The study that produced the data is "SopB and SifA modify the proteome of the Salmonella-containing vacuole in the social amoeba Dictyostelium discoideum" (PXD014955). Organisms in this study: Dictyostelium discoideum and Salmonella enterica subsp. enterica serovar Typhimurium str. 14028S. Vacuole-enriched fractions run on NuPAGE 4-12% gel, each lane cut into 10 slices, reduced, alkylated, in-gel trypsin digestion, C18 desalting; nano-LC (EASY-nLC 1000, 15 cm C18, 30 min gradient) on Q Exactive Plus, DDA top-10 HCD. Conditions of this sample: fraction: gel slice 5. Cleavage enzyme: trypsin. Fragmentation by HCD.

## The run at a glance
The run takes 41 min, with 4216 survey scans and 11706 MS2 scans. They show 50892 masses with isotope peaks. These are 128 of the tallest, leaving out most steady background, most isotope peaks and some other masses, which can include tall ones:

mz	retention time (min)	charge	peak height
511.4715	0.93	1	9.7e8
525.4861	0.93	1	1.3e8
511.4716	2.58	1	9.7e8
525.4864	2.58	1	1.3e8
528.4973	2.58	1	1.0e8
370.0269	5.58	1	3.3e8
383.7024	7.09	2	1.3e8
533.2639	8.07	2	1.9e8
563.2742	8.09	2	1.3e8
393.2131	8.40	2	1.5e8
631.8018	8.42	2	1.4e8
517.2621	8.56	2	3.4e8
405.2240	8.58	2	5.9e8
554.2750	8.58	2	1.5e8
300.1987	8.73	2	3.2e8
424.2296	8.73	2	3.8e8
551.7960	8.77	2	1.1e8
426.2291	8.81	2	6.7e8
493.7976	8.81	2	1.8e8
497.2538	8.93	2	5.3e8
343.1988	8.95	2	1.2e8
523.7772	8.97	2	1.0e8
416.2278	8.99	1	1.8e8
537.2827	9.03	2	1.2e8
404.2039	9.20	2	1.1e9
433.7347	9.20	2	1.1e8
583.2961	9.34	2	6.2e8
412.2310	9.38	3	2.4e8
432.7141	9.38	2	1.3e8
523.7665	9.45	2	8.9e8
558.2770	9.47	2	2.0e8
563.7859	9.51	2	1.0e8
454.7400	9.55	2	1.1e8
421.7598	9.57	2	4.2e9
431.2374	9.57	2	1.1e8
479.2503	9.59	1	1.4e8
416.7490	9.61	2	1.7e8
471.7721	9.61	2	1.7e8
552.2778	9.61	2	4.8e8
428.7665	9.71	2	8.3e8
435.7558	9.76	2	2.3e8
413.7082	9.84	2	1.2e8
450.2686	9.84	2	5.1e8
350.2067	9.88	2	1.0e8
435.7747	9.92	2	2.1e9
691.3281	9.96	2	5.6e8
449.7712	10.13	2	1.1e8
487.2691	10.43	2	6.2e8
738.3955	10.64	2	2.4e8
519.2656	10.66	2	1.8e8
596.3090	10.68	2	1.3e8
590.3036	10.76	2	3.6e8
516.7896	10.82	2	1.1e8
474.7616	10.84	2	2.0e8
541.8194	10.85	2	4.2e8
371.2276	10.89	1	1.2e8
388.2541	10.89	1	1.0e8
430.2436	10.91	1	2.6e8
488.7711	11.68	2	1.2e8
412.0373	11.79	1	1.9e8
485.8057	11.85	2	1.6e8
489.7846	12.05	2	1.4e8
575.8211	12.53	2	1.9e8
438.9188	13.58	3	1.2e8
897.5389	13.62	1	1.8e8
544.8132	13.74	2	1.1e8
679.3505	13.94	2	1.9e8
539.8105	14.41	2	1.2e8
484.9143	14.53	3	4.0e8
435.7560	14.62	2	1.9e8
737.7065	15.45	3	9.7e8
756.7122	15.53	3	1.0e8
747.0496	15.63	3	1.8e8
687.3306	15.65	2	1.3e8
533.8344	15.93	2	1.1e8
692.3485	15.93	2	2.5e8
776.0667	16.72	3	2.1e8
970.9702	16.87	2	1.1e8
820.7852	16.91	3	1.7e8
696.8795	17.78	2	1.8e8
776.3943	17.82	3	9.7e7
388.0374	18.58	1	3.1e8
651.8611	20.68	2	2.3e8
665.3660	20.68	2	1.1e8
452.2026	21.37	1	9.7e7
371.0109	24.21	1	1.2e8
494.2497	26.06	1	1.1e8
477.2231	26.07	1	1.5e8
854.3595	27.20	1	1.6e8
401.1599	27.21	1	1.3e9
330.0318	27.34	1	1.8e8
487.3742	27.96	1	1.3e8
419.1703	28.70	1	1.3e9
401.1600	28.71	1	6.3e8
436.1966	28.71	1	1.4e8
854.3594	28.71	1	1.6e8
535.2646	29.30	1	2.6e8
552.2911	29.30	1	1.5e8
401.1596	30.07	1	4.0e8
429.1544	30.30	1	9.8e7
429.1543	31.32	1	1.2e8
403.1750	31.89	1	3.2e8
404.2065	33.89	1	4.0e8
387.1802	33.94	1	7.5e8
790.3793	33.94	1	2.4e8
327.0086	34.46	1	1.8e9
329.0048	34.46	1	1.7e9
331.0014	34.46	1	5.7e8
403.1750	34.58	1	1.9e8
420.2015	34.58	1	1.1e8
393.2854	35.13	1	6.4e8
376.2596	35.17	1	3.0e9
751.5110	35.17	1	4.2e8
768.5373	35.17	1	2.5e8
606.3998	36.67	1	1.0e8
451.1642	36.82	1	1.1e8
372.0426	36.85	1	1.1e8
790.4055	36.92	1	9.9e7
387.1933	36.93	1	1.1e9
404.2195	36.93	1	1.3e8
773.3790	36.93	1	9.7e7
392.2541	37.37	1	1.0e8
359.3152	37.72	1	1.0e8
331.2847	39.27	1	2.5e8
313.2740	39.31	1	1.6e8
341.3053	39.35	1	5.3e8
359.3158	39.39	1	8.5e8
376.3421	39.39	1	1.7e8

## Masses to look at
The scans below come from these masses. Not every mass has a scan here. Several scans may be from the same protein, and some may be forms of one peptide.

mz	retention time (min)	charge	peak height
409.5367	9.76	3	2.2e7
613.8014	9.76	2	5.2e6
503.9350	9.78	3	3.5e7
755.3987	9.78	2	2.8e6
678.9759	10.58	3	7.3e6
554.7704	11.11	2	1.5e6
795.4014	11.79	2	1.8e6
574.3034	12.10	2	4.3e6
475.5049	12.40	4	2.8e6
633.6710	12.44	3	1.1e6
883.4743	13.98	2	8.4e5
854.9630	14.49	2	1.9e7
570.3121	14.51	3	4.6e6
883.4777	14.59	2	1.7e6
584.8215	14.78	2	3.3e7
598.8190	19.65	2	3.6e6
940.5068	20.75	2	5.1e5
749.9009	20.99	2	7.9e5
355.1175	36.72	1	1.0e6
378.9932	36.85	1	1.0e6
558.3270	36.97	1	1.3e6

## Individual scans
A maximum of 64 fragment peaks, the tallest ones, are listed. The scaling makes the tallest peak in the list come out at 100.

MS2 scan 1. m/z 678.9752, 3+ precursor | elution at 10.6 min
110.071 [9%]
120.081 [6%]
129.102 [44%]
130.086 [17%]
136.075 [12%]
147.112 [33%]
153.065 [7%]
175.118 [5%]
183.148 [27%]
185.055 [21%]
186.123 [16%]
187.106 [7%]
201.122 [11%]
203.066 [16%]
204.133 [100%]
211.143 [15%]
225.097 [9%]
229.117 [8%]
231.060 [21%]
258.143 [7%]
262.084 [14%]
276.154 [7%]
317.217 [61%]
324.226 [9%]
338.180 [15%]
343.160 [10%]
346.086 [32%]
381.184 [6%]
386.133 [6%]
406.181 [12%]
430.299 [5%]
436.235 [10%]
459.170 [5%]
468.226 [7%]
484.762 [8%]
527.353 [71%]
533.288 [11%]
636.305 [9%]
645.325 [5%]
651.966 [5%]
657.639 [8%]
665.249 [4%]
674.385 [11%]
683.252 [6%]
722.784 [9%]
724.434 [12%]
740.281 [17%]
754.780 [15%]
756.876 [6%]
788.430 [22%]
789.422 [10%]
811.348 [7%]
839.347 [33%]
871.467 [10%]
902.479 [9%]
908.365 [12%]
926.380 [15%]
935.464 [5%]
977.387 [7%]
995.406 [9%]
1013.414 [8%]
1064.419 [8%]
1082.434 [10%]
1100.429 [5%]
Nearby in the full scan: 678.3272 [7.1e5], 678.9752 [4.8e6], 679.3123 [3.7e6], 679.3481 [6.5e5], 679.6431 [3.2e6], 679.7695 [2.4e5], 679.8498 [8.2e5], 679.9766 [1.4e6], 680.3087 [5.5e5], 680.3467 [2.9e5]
Putative peptide: DDDISHGVSSSM[Oxidation]NM[Oxidation]PILGK
Conf.: firm, 99%
From: Probable methylmalonate-semialdehyde/malonate-semialdehyde dehydrogenase [acylating], mitochondrial (mmsdh, Q54I10)
Peak labels: 110.071 is Imm-H, 129.102 is y1-H2O, 130.086 is y1-NH3, 147.112 is y1, 183.148 is internal PI-CO, 186.123 is y2-H2O, 187.106 is y2-NH3, 201.122 is internal IS, 203.066 is a2, 204.133 is y2, 211.143 is internal PI, 225.097 is internal SH, 229.117 is internal DI, 231.060 is b2, 262.084 is internal M[Oxidation]N, 317.217 is y3, 324.226 is internal PIL, 338.180 is internal ISH, 346.086 is b3, 381.184 is internal SHGV, 430.299 is y4, 459.170 is b4, 527.353 is y5, 657.639 is prec-CH4SO+++, 665.249 is b6-H2O, 674.385 is y6, 724.434 is y7-CH4SO, 740.281 is b7, 754.780 is b14++, 788.430 is y7, 811.348 is a8, 839.347 is b8, 871.467 is y8-CH4SO, 908.365 is b9-H2O, 926.380 is b9, 935.464 is y8, 995.406 is b10-H2O, 1013.414 is b10, 1082.434 is b11-H2O

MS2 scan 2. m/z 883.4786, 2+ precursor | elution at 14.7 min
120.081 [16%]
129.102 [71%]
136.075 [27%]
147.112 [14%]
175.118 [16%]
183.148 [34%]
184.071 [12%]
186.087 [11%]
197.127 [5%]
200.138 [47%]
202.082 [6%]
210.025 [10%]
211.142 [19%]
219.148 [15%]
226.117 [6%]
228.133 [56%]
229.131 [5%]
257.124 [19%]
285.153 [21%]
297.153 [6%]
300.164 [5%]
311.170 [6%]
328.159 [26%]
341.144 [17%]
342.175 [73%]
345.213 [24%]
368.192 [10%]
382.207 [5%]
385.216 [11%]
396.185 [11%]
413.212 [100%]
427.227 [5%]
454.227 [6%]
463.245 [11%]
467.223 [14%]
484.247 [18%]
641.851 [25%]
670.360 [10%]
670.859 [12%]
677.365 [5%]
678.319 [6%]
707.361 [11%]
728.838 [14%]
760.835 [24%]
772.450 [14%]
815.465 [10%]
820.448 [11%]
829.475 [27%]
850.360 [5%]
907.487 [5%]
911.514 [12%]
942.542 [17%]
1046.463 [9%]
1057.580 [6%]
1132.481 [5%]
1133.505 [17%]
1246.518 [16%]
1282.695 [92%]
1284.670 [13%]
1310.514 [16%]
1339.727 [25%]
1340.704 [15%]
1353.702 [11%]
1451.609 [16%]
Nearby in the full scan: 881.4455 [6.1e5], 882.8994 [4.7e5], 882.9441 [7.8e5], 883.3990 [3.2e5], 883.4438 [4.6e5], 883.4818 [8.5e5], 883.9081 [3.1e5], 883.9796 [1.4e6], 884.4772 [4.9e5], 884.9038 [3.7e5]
Putative peptide: [Carbamidomethyl]-VAGGAAPGADLGPVISAASK
Conf.: fair, 75%
From: Probable methylmalonate-semialdehyde/malonate-semialdehyde dehydrogenase [acylating], mitochondrial (mmsdh, Q54I10), if the peptide is right
Peak labels: 129.102 is a1, 147.112 is y1, 186.087 is internal AGG, 197.127 is internal PV, 200.138 is a2, 226.117 is internal APG, 228.133 is b2, 257.124 is internal AGGA, 285.153 is b3, 297.153 is internal GAAP, 341.144 is internal PGAD, 342.175 is b4, 385.216 is a5, 413.212 is b5, 454.227 is internal PGADL, 463.245 is y5, 484.247 is b6, 641.851 is y14++, 677.365 is y15++, 772.450 is y8, 829.475 is y9, 1057.580 is y11, 1282.695 is y14

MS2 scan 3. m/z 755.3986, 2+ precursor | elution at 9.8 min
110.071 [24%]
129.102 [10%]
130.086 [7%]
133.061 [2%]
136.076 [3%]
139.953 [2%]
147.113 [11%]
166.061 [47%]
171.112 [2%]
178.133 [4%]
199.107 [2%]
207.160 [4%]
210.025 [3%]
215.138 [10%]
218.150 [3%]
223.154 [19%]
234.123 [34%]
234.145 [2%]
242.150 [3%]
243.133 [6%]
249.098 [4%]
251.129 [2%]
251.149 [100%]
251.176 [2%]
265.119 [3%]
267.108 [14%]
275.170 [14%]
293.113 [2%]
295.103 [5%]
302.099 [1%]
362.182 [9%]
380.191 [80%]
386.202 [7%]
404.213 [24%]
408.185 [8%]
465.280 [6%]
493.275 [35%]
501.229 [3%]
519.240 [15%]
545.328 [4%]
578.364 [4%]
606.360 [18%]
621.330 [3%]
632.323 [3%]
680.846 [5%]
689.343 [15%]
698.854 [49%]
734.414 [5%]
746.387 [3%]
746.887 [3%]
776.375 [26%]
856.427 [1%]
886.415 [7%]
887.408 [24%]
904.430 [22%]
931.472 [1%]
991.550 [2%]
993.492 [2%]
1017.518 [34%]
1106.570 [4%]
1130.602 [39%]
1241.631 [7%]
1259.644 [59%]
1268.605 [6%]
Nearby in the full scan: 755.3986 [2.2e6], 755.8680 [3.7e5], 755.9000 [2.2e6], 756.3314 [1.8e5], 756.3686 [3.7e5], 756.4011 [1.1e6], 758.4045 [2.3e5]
Putative peptide: IHELIQSGIDEGAK
Conf.: firm, 99%
From: Probable methylmalonate-semialdehyde/malonate-semialdehyde dehydrogenase [acylating], mitochondrial (mmsdh, Q54I10)
Peak labels: 110.071 is Imm-H, 129.102 is y1-H2O, 130.086 is y1-NH3, 147.113 is y1, 171.112 is internal GI, 215.138 is internal EL-CO, 218.150 is y2, 223.154 is a2, 242.150 is internal IQ, 243.133 is internal EL, 249.098 is internal HE-H2O, 251.149 is b2, 267.108 is internal HE, 275.170 is y3, 302.099 is internal DEG, 362.182 is b3-H2O, 380.191 is b3, 386.202 is y4-H2O, 404.213 is y4, 465.280 is a4, 493.275 is b4, 501.229 is y5-H2O, 519.240 is y5, 578.364 is a5, 606.360 is b5, 632.323 is y6, 689.343 is y7, 698.854 is y13++, 734.414 is b6, 746.387 is prec-H2O++, 746.887 is prec-NH3++, 776.375 is y8, 886.415 is y9-H2O, 887.408 is y9-NH3, 904.430 is y9, 991.550 is b9, 1017.518 is y10, 1106.570 is b10, 1130.602 is y11, 1241.631 is y12-H2O, 1259.644 is y12

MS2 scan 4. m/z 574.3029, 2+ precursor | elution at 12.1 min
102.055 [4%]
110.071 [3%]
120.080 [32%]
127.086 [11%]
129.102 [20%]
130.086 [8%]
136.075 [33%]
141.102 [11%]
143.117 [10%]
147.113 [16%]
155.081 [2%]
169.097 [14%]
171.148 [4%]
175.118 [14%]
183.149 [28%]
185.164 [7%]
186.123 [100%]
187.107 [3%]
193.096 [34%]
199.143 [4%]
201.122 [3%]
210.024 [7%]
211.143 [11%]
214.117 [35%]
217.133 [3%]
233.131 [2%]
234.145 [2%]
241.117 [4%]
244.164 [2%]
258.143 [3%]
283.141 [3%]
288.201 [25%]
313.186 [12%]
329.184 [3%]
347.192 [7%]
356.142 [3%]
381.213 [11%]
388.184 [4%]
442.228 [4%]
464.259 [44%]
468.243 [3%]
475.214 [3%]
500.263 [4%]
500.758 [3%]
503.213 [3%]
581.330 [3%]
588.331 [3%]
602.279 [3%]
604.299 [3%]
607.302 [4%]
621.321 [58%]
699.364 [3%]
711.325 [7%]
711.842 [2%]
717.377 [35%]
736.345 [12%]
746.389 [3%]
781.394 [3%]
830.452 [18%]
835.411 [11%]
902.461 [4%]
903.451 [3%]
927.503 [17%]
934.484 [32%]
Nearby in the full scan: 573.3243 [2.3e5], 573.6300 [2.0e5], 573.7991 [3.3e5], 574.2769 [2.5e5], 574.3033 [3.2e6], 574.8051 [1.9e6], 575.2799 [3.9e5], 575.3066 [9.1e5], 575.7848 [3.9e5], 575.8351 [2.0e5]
Putative peptide: NVVVDPE[Methyl]FSK
Conf.: good, 90%
From: Probable methylmalonate-semialdehyde/malonate-semialdehyde dehydrogenase [acylating], mitochondrial (mmsdh, Q54I10)
Peak labels: 120.080 is Imm-F, 129.102 is y1-H2O, 130.086 is y1-NH3, 147.113 is y1, 171.148 is internal VV-CO, 186.123 is a2, 199.143 is internal VV, 214.117 is b2, 234.145 is y2, 241.117 is internal PE[Methyl], 313.186 is b3, 356.142 is internal DPE[Methyl], 381.213 is y3, 388.184 is internal PE[Methyl]F, 475.214 is internal PE[Methyl]FS, 503.213 is internal DPE[Methyl]F, 604.299 is y5-NH3, 607.302 is b6-NH3, 621.321 is y5, 736.345 is y6, 835.411 is y7, 934.484 is y8

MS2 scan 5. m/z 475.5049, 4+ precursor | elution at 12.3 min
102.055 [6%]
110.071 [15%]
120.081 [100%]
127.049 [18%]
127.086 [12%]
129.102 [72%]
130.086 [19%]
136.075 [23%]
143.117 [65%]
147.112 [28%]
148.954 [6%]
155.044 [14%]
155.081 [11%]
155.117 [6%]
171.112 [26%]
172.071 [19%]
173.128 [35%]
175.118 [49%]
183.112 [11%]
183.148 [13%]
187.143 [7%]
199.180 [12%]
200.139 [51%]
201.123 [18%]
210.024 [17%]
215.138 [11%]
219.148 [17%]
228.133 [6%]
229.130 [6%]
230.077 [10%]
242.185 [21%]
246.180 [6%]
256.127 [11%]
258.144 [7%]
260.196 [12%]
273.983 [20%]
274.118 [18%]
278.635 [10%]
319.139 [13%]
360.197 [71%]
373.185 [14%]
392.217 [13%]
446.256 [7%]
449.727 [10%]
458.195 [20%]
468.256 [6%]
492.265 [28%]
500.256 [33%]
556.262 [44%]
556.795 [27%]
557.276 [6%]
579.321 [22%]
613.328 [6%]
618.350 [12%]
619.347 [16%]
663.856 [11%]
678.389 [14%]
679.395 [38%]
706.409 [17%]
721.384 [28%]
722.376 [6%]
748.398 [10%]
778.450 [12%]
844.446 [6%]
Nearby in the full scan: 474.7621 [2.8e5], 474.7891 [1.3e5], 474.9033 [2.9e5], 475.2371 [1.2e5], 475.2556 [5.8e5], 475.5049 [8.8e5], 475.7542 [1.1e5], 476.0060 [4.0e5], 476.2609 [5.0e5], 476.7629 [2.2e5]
Putative peptide: GNFVGPTILTDVKPHM[Oxidation]R as its M+1 isotope
Conf.: firm, 99%
From: Probable methylmalonate-semialdehyde/malonate-semialdehyde dehydrogenase [acylating], mitochondrial (mmsdh, Q54I10)
Peak labels: 110.071 is Imm-H, 120.081 is Imm-F, 155.044 is b2-NH3, 172.071 is b2, 175.118 is y1, 256.127 is internal GPT, 278.635 is y4++, 319.139 is b3, 392.217 is y6++, 449.727 is y7++, 468.256 is y8-CH4SO++, 492.265 is y4-CH4SO, 500.256 is y8++, 556.262 is y4, 556.795 is y9++, 663.856 is y11++

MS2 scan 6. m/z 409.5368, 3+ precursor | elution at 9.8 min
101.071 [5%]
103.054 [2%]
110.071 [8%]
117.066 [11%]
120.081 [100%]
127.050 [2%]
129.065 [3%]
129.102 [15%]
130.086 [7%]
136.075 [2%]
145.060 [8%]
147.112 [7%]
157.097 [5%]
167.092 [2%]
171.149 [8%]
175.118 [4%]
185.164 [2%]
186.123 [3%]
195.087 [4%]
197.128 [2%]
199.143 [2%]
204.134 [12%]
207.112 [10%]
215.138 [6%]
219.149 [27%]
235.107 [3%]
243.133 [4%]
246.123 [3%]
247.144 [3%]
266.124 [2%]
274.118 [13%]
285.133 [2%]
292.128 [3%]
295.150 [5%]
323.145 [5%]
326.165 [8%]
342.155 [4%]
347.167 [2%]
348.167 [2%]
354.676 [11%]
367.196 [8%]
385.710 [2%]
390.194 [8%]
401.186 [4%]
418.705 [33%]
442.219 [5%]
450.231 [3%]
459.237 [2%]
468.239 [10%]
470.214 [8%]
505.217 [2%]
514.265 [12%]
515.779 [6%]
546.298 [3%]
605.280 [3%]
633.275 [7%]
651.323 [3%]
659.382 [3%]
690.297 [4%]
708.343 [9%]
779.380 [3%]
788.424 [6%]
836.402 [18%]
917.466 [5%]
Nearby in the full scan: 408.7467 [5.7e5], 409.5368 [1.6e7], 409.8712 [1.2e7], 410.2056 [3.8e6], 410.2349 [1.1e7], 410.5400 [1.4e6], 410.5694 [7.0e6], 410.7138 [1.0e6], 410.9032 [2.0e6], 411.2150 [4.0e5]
Putative peptide: GSFVGAGHFYGK
Conf.: firm, 99%
From: Probable methylmalonate-semialdehyde/malonate-semialdehyde dehydrogenase [acylating], mitochondrial (mmsdh, Q54I10)
Peak labels: 101.071 is internal GA-CO, 110.071 is Imm-H, 117.066 is a2, 120.081 is Imm-F, 127.050 is b2-H2O, 129.065 is internal GA, 129.102 is y1-H2O, 130.086 is y1-NH3, 136.075 is Imm-Y, 145.060 is b2, 147.112 is y1, 157.097 is internal VG, 167.092 is internal GH-CO, 186.123 is y2-H2O, 195.087 is internal GH, 204.134 is y2, 207.112 is internal SF-CO, 219.149 is internal FV-CO, 235.107 is internal SF, 247.144 is internal FV, 266.124 is internal AGH, 274.118 is b3-H2O, 285.133 is internal HF, 292.128 is b3, 323.145 is internal GAGH, 326.165 is y5++, 342.155 is internal GHF, 348.167 is b8-H2O++, 354.676 is y6++, 367.196 is y3, 390.194 is y7++, 418.705 is y8++, 468.239 is y9++, 505.217 is internal GHFY, 514.265 is y4, 651.323 is y5, 708.343 is y6, 779.380 is y7, 836.402 is y8

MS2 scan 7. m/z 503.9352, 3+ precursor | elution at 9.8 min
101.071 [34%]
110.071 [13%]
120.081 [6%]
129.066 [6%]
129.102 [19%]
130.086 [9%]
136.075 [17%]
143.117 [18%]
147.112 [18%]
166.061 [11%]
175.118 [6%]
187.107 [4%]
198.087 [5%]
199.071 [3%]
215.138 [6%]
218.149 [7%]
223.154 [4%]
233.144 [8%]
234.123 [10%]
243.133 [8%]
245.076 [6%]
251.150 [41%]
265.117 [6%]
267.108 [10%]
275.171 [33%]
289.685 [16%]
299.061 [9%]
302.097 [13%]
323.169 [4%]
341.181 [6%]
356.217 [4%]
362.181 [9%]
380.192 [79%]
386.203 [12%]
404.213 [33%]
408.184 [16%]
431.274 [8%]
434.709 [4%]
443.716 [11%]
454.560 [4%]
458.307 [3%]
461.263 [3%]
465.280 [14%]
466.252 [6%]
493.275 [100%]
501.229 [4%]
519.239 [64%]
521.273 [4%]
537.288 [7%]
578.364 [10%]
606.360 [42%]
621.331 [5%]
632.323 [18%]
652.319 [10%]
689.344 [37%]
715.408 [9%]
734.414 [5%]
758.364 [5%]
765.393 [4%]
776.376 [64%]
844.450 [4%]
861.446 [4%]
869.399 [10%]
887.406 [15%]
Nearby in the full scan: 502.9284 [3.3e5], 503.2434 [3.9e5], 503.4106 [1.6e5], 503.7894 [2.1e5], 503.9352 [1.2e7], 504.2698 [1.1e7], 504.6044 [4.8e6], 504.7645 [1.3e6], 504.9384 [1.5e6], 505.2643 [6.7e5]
The same neutral mass as scan 3, at another charge and at about the same time. Shared peaks include scan 3's y1, y2, y3, y4, y5, y6, y7 and y8.
Putative peptide: IHELIQSGIDEGAK
Conf.: firm, 99%
From: Probable methylmalonate-semialdehyde/malonate-semialdehyde dehydrogenase [acylating], mitochondrial (mmsdh, Q54I10)
Peak labels: 101.071 is Imm-Q, 110.071 is Imm-H, 129.066 is internal GA, 129.102 is y1-H2O, 130.086 is y1-NH3, 147.112 is y1, 215.138 is internal EL-CO, 218.149 is y2, 223.154 is a2, 243.133 is internal EL, 245.076 is internal DE, 251.150 is b2, 267.108 is internal HE, 275.171 is y3, 302.097 is internal DEG, 356.217 is internal ELI, 362.181 is b3-H2O, 380.192 is b3, 386.203 is y4-H2O, 404.213 is y4, 443.716 is y9-H2O++, 465.280 is a4, 493.275 is b4, 501.229 is y5-H2O, 519.239 is y5, 578.364 is a5, 606.360 is b5, 632.323 is y6, 689.344 is y7, 734.414 is b6, 758.364 is y8-H2O, 776.376 is y8, 861.446 is b8-NH3, 887.406 is y9-NH3

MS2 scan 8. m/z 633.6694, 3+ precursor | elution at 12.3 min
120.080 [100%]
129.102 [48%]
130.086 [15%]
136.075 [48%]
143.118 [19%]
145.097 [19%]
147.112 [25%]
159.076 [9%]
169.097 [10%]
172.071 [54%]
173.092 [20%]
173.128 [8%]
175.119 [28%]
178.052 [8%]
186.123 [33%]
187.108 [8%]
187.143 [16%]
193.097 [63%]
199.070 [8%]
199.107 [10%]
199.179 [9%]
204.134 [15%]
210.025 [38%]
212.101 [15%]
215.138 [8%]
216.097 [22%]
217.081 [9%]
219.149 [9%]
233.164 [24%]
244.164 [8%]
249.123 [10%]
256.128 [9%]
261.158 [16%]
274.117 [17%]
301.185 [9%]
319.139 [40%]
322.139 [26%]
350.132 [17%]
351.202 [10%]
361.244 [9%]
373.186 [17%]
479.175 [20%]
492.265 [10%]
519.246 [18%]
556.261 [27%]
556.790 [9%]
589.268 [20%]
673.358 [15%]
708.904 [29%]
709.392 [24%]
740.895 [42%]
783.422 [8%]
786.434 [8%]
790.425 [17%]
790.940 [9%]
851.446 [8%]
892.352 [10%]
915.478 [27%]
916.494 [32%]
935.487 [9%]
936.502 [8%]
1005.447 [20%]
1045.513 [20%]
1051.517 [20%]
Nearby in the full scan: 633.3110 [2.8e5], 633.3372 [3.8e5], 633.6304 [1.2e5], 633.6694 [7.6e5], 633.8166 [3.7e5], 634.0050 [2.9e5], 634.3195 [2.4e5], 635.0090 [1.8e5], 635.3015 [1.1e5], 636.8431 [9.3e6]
Putative peptide: GNFVGPTILTDVKPHM[Oxidation]R as its M+1 isotope
Conf.: fair, 75%
From: Probable methylmalonate-semialdehyde/malonate-semialdehyde dehydrogenase [acylating], mitochondrial (mmsdh, Q54I10), if the peptide is right
Peak labels: 120.080 is Imm-F, 172.071 is b2, 175.119 is y1, 256.128 is internal GPT, 319.139 is b3, 492.265 is y4-CH4SO, 556.261 is y4, 556.790 is y9++, 740.895 is y13++, 783.422 is y6, 790.425 is y14++

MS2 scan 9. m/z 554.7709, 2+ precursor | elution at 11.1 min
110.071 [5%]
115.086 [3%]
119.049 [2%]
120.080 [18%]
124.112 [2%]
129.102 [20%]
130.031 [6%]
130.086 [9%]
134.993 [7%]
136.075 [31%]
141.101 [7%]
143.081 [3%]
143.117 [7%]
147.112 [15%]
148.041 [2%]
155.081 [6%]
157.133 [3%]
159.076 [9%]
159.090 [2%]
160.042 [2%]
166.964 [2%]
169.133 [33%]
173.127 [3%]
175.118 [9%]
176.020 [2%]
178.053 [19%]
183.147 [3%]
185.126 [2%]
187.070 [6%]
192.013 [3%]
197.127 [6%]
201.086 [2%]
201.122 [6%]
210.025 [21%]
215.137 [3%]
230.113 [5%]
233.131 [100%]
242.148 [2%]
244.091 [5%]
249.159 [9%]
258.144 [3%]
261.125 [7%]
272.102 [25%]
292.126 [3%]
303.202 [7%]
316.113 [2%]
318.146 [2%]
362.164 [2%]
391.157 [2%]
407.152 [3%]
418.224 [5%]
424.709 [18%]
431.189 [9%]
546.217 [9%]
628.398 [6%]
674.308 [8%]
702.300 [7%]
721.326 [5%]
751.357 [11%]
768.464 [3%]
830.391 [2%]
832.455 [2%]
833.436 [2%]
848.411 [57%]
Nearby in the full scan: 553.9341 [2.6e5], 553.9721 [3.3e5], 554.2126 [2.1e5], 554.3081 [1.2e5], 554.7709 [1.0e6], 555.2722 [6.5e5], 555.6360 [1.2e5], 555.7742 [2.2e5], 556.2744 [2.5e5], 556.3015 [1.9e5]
Putative peptide: M[Oxidation]IPGFEDGVK
Conf.: fair, 75%
From: Trigger factor (tig, P66932, Salmonella typhimurium), if the peptide is right
Peak labels: 120.080 is Imm-F, 129.102 is y1-H2O, 130.086 is y1-NH3, 147.112 is y1, 155.081 is internal PG, 197.127 is b2-CH4SO, 233.131 is a2, 261.125 is b2, 303.202 is y3, 418.224 is y4, 424.709 is y8++, 431.189 is internal PGFE, 546.217 is internal PGFED, 751.357 is y7, 848.411 is y8

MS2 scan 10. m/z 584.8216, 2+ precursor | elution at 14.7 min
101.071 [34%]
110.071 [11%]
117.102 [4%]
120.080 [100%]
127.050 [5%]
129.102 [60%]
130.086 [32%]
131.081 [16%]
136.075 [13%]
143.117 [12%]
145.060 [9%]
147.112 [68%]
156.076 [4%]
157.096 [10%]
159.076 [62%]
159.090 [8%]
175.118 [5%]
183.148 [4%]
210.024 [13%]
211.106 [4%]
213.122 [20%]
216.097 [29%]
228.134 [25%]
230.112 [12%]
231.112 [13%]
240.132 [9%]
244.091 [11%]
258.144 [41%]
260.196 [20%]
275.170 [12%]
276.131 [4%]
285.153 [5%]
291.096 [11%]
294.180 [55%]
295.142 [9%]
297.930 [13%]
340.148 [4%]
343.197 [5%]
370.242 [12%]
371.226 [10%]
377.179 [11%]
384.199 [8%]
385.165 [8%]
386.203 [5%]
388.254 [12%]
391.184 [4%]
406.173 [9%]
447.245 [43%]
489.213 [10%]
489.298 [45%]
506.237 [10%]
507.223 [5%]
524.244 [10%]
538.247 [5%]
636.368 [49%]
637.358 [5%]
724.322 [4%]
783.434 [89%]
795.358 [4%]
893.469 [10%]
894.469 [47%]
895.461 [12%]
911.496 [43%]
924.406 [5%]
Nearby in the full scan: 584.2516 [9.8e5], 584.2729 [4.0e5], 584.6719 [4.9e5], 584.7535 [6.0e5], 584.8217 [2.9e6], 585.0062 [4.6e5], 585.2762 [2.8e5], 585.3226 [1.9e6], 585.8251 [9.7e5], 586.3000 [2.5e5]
Putative peptide: TGVQFFTQIK
Conf.: firm, 99%
From: Probable methylmalonate-semialdehyde/malonate-semialdehyde dehydrogenase [acylating], mitochondrial (mmsdh, Q54I10)
Peak labels: 101.071 is Imm-Q, 120.080 is Imm-F, 129.102 is y1-H2O, 130.086 is y1-NH3, 131.081 is a2, 147.112 is y1, 157.096 is internal GV, 159.076 is b2, 228.134 is internal VQ, 230.112 is internal TQ, 240.132 is b3-H2O, 258.144 is b3, 260.196 is y2, 276.131 is internal QF, 285.153 is internal GVQ, 295.142 is internal FF, 343.197 is internal TQI, 370.242 is y3-H2O, 371.226 is y3-NH3, 377.179 is internal FTQ, 386.203 is b4, 388.254 is y3, 447.245 is y7-H2O++, 489.298 is y4, 524.244 is internal QFFT, 636.368 is y5, 783.434 is y6, 894.469 is y7-NH3, 911.496 is y7

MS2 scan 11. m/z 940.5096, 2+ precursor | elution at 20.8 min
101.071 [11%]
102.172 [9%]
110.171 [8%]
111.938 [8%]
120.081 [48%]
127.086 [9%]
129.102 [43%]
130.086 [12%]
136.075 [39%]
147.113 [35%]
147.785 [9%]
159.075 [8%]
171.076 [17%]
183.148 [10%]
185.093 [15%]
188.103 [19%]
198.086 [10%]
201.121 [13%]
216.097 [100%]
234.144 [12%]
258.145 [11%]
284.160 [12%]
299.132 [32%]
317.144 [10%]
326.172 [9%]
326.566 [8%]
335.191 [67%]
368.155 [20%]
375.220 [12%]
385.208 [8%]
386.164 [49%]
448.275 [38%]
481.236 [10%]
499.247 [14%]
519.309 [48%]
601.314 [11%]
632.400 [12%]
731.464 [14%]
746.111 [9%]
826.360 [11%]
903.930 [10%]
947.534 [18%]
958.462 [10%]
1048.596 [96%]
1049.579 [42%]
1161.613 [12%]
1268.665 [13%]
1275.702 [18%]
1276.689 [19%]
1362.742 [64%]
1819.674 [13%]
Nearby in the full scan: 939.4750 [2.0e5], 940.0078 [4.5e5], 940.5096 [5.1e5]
Putative peptide: NTTSLSNITSEVIAITSK as its M+1 isotope
Conf.: firm, 99%
From: WD40 repeat-containing protein (wdr18, Q54IM3)
Peak labels: 129.102 is y1-H2O, 130.086 is y1-NH3, 147.113 is y1, 188.103 is a2, 198.086 is b2-H2O, 201.121 is internal SL, 216.097 is b2, 234.144 is y2, 299.132 is b3-H2O, 317.144 is b3, 335.191 is y3, 386.164 is b4-H2O, 448.275 is y4, 499.247 is b5-H2O, 519.309 is y5, 632.400 is y6, 731.464 is y7, 947.534 is y9, 1048.596 is y10, 1275.702 is y12, 1362.742 is y13

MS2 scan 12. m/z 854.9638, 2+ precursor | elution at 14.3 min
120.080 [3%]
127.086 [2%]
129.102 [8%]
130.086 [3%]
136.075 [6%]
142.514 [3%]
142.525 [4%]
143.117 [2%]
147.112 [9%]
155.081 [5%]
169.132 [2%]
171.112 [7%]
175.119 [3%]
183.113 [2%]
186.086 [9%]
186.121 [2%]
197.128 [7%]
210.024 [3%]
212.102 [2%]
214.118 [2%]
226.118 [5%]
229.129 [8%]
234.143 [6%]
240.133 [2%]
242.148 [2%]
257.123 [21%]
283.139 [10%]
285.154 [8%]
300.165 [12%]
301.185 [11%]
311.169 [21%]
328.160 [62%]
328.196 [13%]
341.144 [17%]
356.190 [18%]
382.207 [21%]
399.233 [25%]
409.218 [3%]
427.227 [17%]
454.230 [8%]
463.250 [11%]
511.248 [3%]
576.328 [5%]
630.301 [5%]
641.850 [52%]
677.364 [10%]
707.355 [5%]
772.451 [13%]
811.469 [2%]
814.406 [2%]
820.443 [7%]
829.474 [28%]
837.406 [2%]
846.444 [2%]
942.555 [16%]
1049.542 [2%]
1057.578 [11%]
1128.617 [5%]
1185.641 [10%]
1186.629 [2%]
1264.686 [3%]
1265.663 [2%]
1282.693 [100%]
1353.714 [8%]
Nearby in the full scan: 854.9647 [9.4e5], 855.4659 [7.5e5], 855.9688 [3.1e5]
Putative peptide: VAGGAAPGADLGPVISAASK
Conf.: firm, 99%
From: Probable methylmalonate-semialdehyde/malonate-semialdehyde dehydrogenase [acylating], mitochondrial (mmsdh, Q54I10)
Peak labels: 127.086 is internal PG-CO, 129.102 is y1-H2O, 130.086 is y1-NH3, 143.117 is a2, 147.112 is y1, 155.081 is internal PG, 169.132 is internal PV-CO, 171.112 is b2, 186.086 is internal AGG, 197.128 is internal PV, 226.118 is internal APG, 234.143 is y2, 240.133 is internal AAP, 257.123 is internal AGGA, 285.154 is b4, 328.196 is a5, 341.144 is internal PGAD, 356.190 is b5, 399.233 is a6, 409.218 is b6-H2O, 427.227 is b6, 454.230 is internal PGADL, 463.250 is y5, 511.248 is internal PGADLG, 576.328 is y6, 641.850 is y14++, 677.364 is y15++, 772.451 is y8, 811.469 is y9-H2O, 829.474 is y9, 846.444 is prec-NH3++, 942.555 is y10, 1057.578 is y11, 1128.617 is y12, 1185.641 is y13, 1264.686 is y14-H2O, 1265.663 is y14-NH3, 1282.693 is y14

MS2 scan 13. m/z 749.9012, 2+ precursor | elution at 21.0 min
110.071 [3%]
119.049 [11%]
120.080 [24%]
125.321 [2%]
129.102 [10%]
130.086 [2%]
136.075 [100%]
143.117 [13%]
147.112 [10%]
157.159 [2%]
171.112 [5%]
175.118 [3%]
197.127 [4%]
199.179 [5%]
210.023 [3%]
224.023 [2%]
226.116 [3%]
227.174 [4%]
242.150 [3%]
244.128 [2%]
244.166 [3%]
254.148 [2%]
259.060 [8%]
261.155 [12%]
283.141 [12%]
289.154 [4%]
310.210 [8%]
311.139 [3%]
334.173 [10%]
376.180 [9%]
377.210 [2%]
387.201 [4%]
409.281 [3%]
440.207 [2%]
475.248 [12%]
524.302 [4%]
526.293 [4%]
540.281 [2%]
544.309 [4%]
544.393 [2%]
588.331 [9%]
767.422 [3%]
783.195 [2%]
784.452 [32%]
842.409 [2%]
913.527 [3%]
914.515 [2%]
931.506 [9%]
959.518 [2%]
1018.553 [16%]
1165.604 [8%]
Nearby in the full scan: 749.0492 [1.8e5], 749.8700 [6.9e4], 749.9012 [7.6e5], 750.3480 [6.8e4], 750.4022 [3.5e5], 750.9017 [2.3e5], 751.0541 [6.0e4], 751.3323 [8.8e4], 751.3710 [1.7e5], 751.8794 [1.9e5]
Putative peptide: GLYFSFPVIVDNK
Conf.: firm, 99%
From: Probable malate dehydrogenase 2, mitochondrial (mdhB, Q54D04)
Peak labels: 120.080 is Imm-F, 129.102 is y1-H2O, 130.086 is y1-NH3, 136.075 is Imm-Y, 143.117 is a2, 147.112 is y1, 171.112 is b2, 197.127 is internal PV, 244.128 is y2-NH3, 261.155 is y2, 283.141 is internal YF-CO, 310.210 is internal PVI, 311.139 is internal YF, 334.173 is b3, 376.180 is y3, 409.281 is internal PVIV, 475.248 is y4, 524.302 is internal PVIVD, 588.331 is y5, 767.422 is y7-NH3, 784.452 is y7, 1018.553 is y9, 1165.604 is y10

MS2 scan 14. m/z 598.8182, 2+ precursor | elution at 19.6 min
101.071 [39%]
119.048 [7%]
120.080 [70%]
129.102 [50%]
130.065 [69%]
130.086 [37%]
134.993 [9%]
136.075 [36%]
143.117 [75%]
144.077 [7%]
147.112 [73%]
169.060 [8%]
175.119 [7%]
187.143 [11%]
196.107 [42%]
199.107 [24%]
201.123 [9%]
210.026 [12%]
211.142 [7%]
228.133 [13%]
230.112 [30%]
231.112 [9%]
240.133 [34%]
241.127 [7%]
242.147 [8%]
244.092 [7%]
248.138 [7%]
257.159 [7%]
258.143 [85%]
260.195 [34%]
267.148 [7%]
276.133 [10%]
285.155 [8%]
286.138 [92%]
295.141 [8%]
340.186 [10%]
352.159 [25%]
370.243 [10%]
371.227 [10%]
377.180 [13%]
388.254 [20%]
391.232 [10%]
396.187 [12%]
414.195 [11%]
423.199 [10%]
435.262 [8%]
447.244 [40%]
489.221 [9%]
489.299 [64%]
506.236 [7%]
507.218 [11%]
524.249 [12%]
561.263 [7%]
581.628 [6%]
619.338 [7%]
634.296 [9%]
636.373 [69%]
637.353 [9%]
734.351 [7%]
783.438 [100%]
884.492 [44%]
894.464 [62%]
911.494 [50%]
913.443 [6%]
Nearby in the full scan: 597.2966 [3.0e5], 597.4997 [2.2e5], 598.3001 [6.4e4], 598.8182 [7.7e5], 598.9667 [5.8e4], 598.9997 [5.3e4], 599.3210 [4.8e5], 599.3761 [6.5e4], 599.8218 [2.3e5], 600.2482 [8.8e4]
Against scan 10, the neutral mass is about 27.99 Da heavier. Shared peaks include that scan's y1, y2, y3, y4, y5, y6 and y7. Moved by the same mass: that scan's b3 to 286.138, b4 to 414.195.
Putative peptide: [Formyl]-TGVQFFTQIK
Conf.: good, 85%
From: Probable methylmalonate-semialdehyde/malonate-semialdehyde dehydrogenase [acylating], mitochondrial (mmsdh, Q54I10)
Peak labels: 101.071 is Imm-Q, 120.080 is Imm-F, 129.102 is y1-H2O, 130.086 is y1-NH3, 147.112 is y1, 169.060 is b2-H2O, 228.133 is internal VQ, 230.112 is internal TQ, 242.147 is internal QI, 248.138 is internal QF-CO, 258.143 is a3, 260.195 is y2, 267.148 is internal FF-CO, 276.133 is internal QF, 285.155 is internal GVQ, 286.138 is b3, 295.141 is internal FF, 370.243 is y3-H2O, 371.227 is y3-NH3, 377.180 is internal FTQ, 388.254 is y3, 396.187 is b4-H2O, 414.195 is b4, 423.199 is internal QFF, 447.244 is y7-H2O++, 489.299 is y4, 524.249 is internal QFFT, 561.263 is b5, 619.338 is y5-NH3, 636.373 is y5, 783.438 is y6, 894.464 is y7-NH3, 911.494 is y7

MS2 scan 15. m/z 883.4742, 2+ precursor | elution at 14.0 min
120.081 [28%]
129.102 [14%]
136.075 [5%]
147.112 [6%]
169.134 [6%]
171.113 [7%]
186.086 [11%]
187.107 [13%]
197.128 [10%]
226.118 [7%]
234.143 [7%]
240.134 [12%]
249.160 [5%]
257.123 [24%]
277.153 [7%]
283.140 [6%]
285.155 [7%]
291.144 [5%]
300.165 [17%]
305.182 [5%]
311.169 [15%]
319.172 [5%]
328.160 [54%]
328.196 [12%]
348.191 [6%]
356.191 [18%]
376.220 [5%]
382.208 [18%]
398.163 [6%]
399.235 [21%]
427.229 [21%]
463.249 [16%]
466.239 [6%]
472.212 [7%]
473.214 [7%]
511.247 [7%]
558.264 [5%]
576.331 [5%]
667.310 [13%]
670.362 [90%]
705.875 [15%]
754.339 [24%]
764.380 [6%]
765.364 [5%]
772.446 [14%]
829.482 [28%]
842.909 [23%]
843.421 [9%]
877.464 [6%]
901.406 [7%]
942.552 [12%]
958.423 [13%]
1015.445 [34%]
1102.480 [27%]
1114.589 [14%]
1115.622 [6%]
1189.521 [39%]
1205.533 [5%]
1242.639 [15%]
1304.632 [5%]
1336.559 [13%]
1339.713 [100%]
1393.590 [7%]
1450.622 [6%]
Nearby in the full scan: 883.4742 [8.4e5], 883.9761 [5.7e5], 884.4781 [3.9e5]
Relative to scan 12, the neutral mass is about 57.02 Da heavier. The peaks in common include scan 12's b6, y1, y2, y5, y6, y8, y9 and y10. Moved by the same mass, divided by the ion's charge: scan 12's y11 to 1114.589, y13 to 1242.639, y14 to 1339.713, y14++ to 670.362, y15++ to 705.875.
Putative peptide: VAGGAAPGAD[Carbamidomethyl]LGPVISAASK
Conf.: good, 90%
From: Probable methylmalonate-semialdehyde/malonate-semialdehyde dehydrogenase [acylating], mitochondrial (mmsdh, Q54I10)
Peak labels: 129.102 is y1-H2O, 147.112 is y1, 171.113 is b2, 186.086 is internal AGG, 226.118 is internal APG, 234.143 is y2, 240.134 is internal AAP, 257.123 is internal AGGA, 285.155 is b4, 305.182 is y3, 328.196 is a5, 356.191 is b5, 376.220 is y4, 398.163 is internal PGAD[Carbamidomethyl], 399.235 is a6, 427.229 is b6, 463.249 is y5, 511.247 is internal PGAD[Carbamidomethyl]L, 576.331 is y6, 670.362 is y14++, 705.875 is y15++, 772.446 is y8, 829.482 is y9, 942.552 is y10, 1114.589 is y11, 1242.639 is y13, 1339.713 is y14

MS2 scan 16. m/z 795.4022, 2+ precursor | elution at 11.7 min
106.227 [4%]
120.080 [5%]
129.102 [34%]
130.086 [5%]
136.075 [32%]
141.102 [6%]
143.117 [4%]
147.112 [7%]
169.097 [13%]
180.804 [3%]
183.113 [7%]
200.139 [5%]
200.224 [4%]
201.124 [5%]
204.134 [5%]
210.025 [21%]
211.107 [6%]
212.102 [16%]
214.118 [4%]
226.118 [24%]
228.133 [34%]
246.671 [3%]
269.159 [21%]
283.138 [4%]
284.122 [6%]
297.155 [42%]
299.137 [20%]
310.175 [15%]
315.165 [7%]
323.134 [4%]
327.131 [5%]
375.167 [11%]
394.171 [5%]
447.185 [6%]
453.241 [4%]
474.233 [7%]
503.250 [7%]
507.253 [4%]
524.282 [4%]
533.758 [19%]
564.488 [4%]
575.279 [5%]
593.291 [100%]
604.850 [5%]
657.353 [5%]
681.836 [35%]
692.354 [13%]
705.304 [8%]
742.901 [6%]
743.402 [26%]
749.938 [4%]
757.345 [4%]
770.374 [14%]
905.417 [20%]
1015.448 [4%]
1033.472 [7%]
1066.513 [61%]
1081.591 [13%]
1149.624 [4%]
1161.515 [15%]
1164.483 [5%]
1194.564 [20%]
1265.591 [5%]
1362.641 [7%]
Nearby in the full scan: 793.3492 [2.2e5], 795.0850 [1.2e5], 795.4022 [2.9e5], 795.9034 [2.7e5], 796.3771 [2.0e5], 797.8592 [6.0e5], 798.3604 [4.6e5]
Putative peptide: INPAGAPNYVPGEYK
Conf.: firm, 99%
From: Trigger factor (tig, P66932, Salmonella typhimurium)
Peak labels: 129.102 is y1-H2O, 130.086 is y1-NH3, 136.075 is Imm-Y, 141.102 is internal PA-CO, 147.112 is y1, 169.097 is internal PA, 200.139 is a2, 211.107 is b2-NH3, 212.102 is internal NP, 226.118 is internal PAG, 228.133 is b2, 283.138 is internal NPA, 284.122 is internal PGE, 297.155 is internal PAGA, 310.175 is y2, 375.167 is internal PNY, 447.185 is internal PGEY, 453.241 is b5, 474.233 is internal PNYV, 507.253 is b6-NH3, 524.282 is b6, 533.758 is y9++, 575.279 is y5-H2O, 593.291 is y5, 681.836 is y13++, 692.354 is y6, 1066.513 is y9, 1194.564 is y11, 1265.591 is y12, 1362.641 is y13

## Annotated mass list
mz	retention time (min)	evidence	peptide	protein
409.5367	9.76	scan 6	GSFVGAGHFYGK	mmsdh
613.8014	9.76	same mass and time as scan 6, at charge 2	GSFVGAGHFYGK	mmsdh
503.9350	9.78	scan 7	IHELIQSGIDEGAK	mmsdh
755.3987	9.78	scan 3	IHELIQSGIDEGAK	mmsdh
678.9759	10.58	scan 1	DDDISHGVSSSM[Oxidation]NM[Oxidation]PILGK	mmsdh
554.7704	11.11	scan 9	M[Oxidation]IPGFEDGVK (uncertain)	tig, if the peptide is right
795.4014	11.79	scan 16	INPAGAPNYVPGEYK	tig
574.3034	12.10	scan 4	NVVVDPE[Methyl]FSK	mmsdh
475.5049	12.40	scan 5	GNFVGPTILTDVKPHM[Oxidation]R as its M+1 isotope	mmsdh
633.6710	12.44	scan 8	GNFVGPTILTDVKPHM[Oxidation]R as its M+1 isotope (uncertain)	mmsdh, if the peptide is right
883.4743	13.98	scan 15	VAGGAAPGAD[Carbamidomethyl]LGPVISAASK	mmsdh
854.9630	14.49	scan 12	VAGGAAPGADLGPVISAASK	mmsdh
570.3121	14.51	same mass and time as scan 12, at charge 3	VAGGAAPGADLGPVISAASK	mmsdh
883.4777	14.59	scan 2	[Carbamidomethyl]-VAGGAAPGADLGPVISAASK (uncertain)	mmsdh, if the peptide is right
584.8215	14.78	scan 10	TGVQFFTQIK	mmsdh
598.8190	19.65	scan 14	[Formyl]-TGVQFFTQIK	mmsdh
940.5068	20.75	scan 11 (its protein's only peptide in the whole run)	NTTSLSNITSEVIAITSK as its M+1 isotope	wdr18 (rests on one peptide)
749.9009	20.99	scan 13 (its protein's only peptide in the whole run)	GLYFSFPVIVDNK	mdhB (rests on one peptide)
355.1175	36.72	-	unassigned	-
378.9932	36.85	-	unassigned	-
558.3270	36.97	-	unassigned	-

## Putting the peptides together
- Scans 1, 3, 4, 5, 6, 7, 10, 12, 14 and 15: 7 peptides of Probable methylmalonate-semialdehyde/malonate-semialdehyde dehydrogenase [acylating], mitochondrial (mmsdh, Q54I10). These scans cover residues 335-354, 357-370, 377-403, 480-501 and 509-527 of its 528 residues. Scans 2 and 8 may belong here too.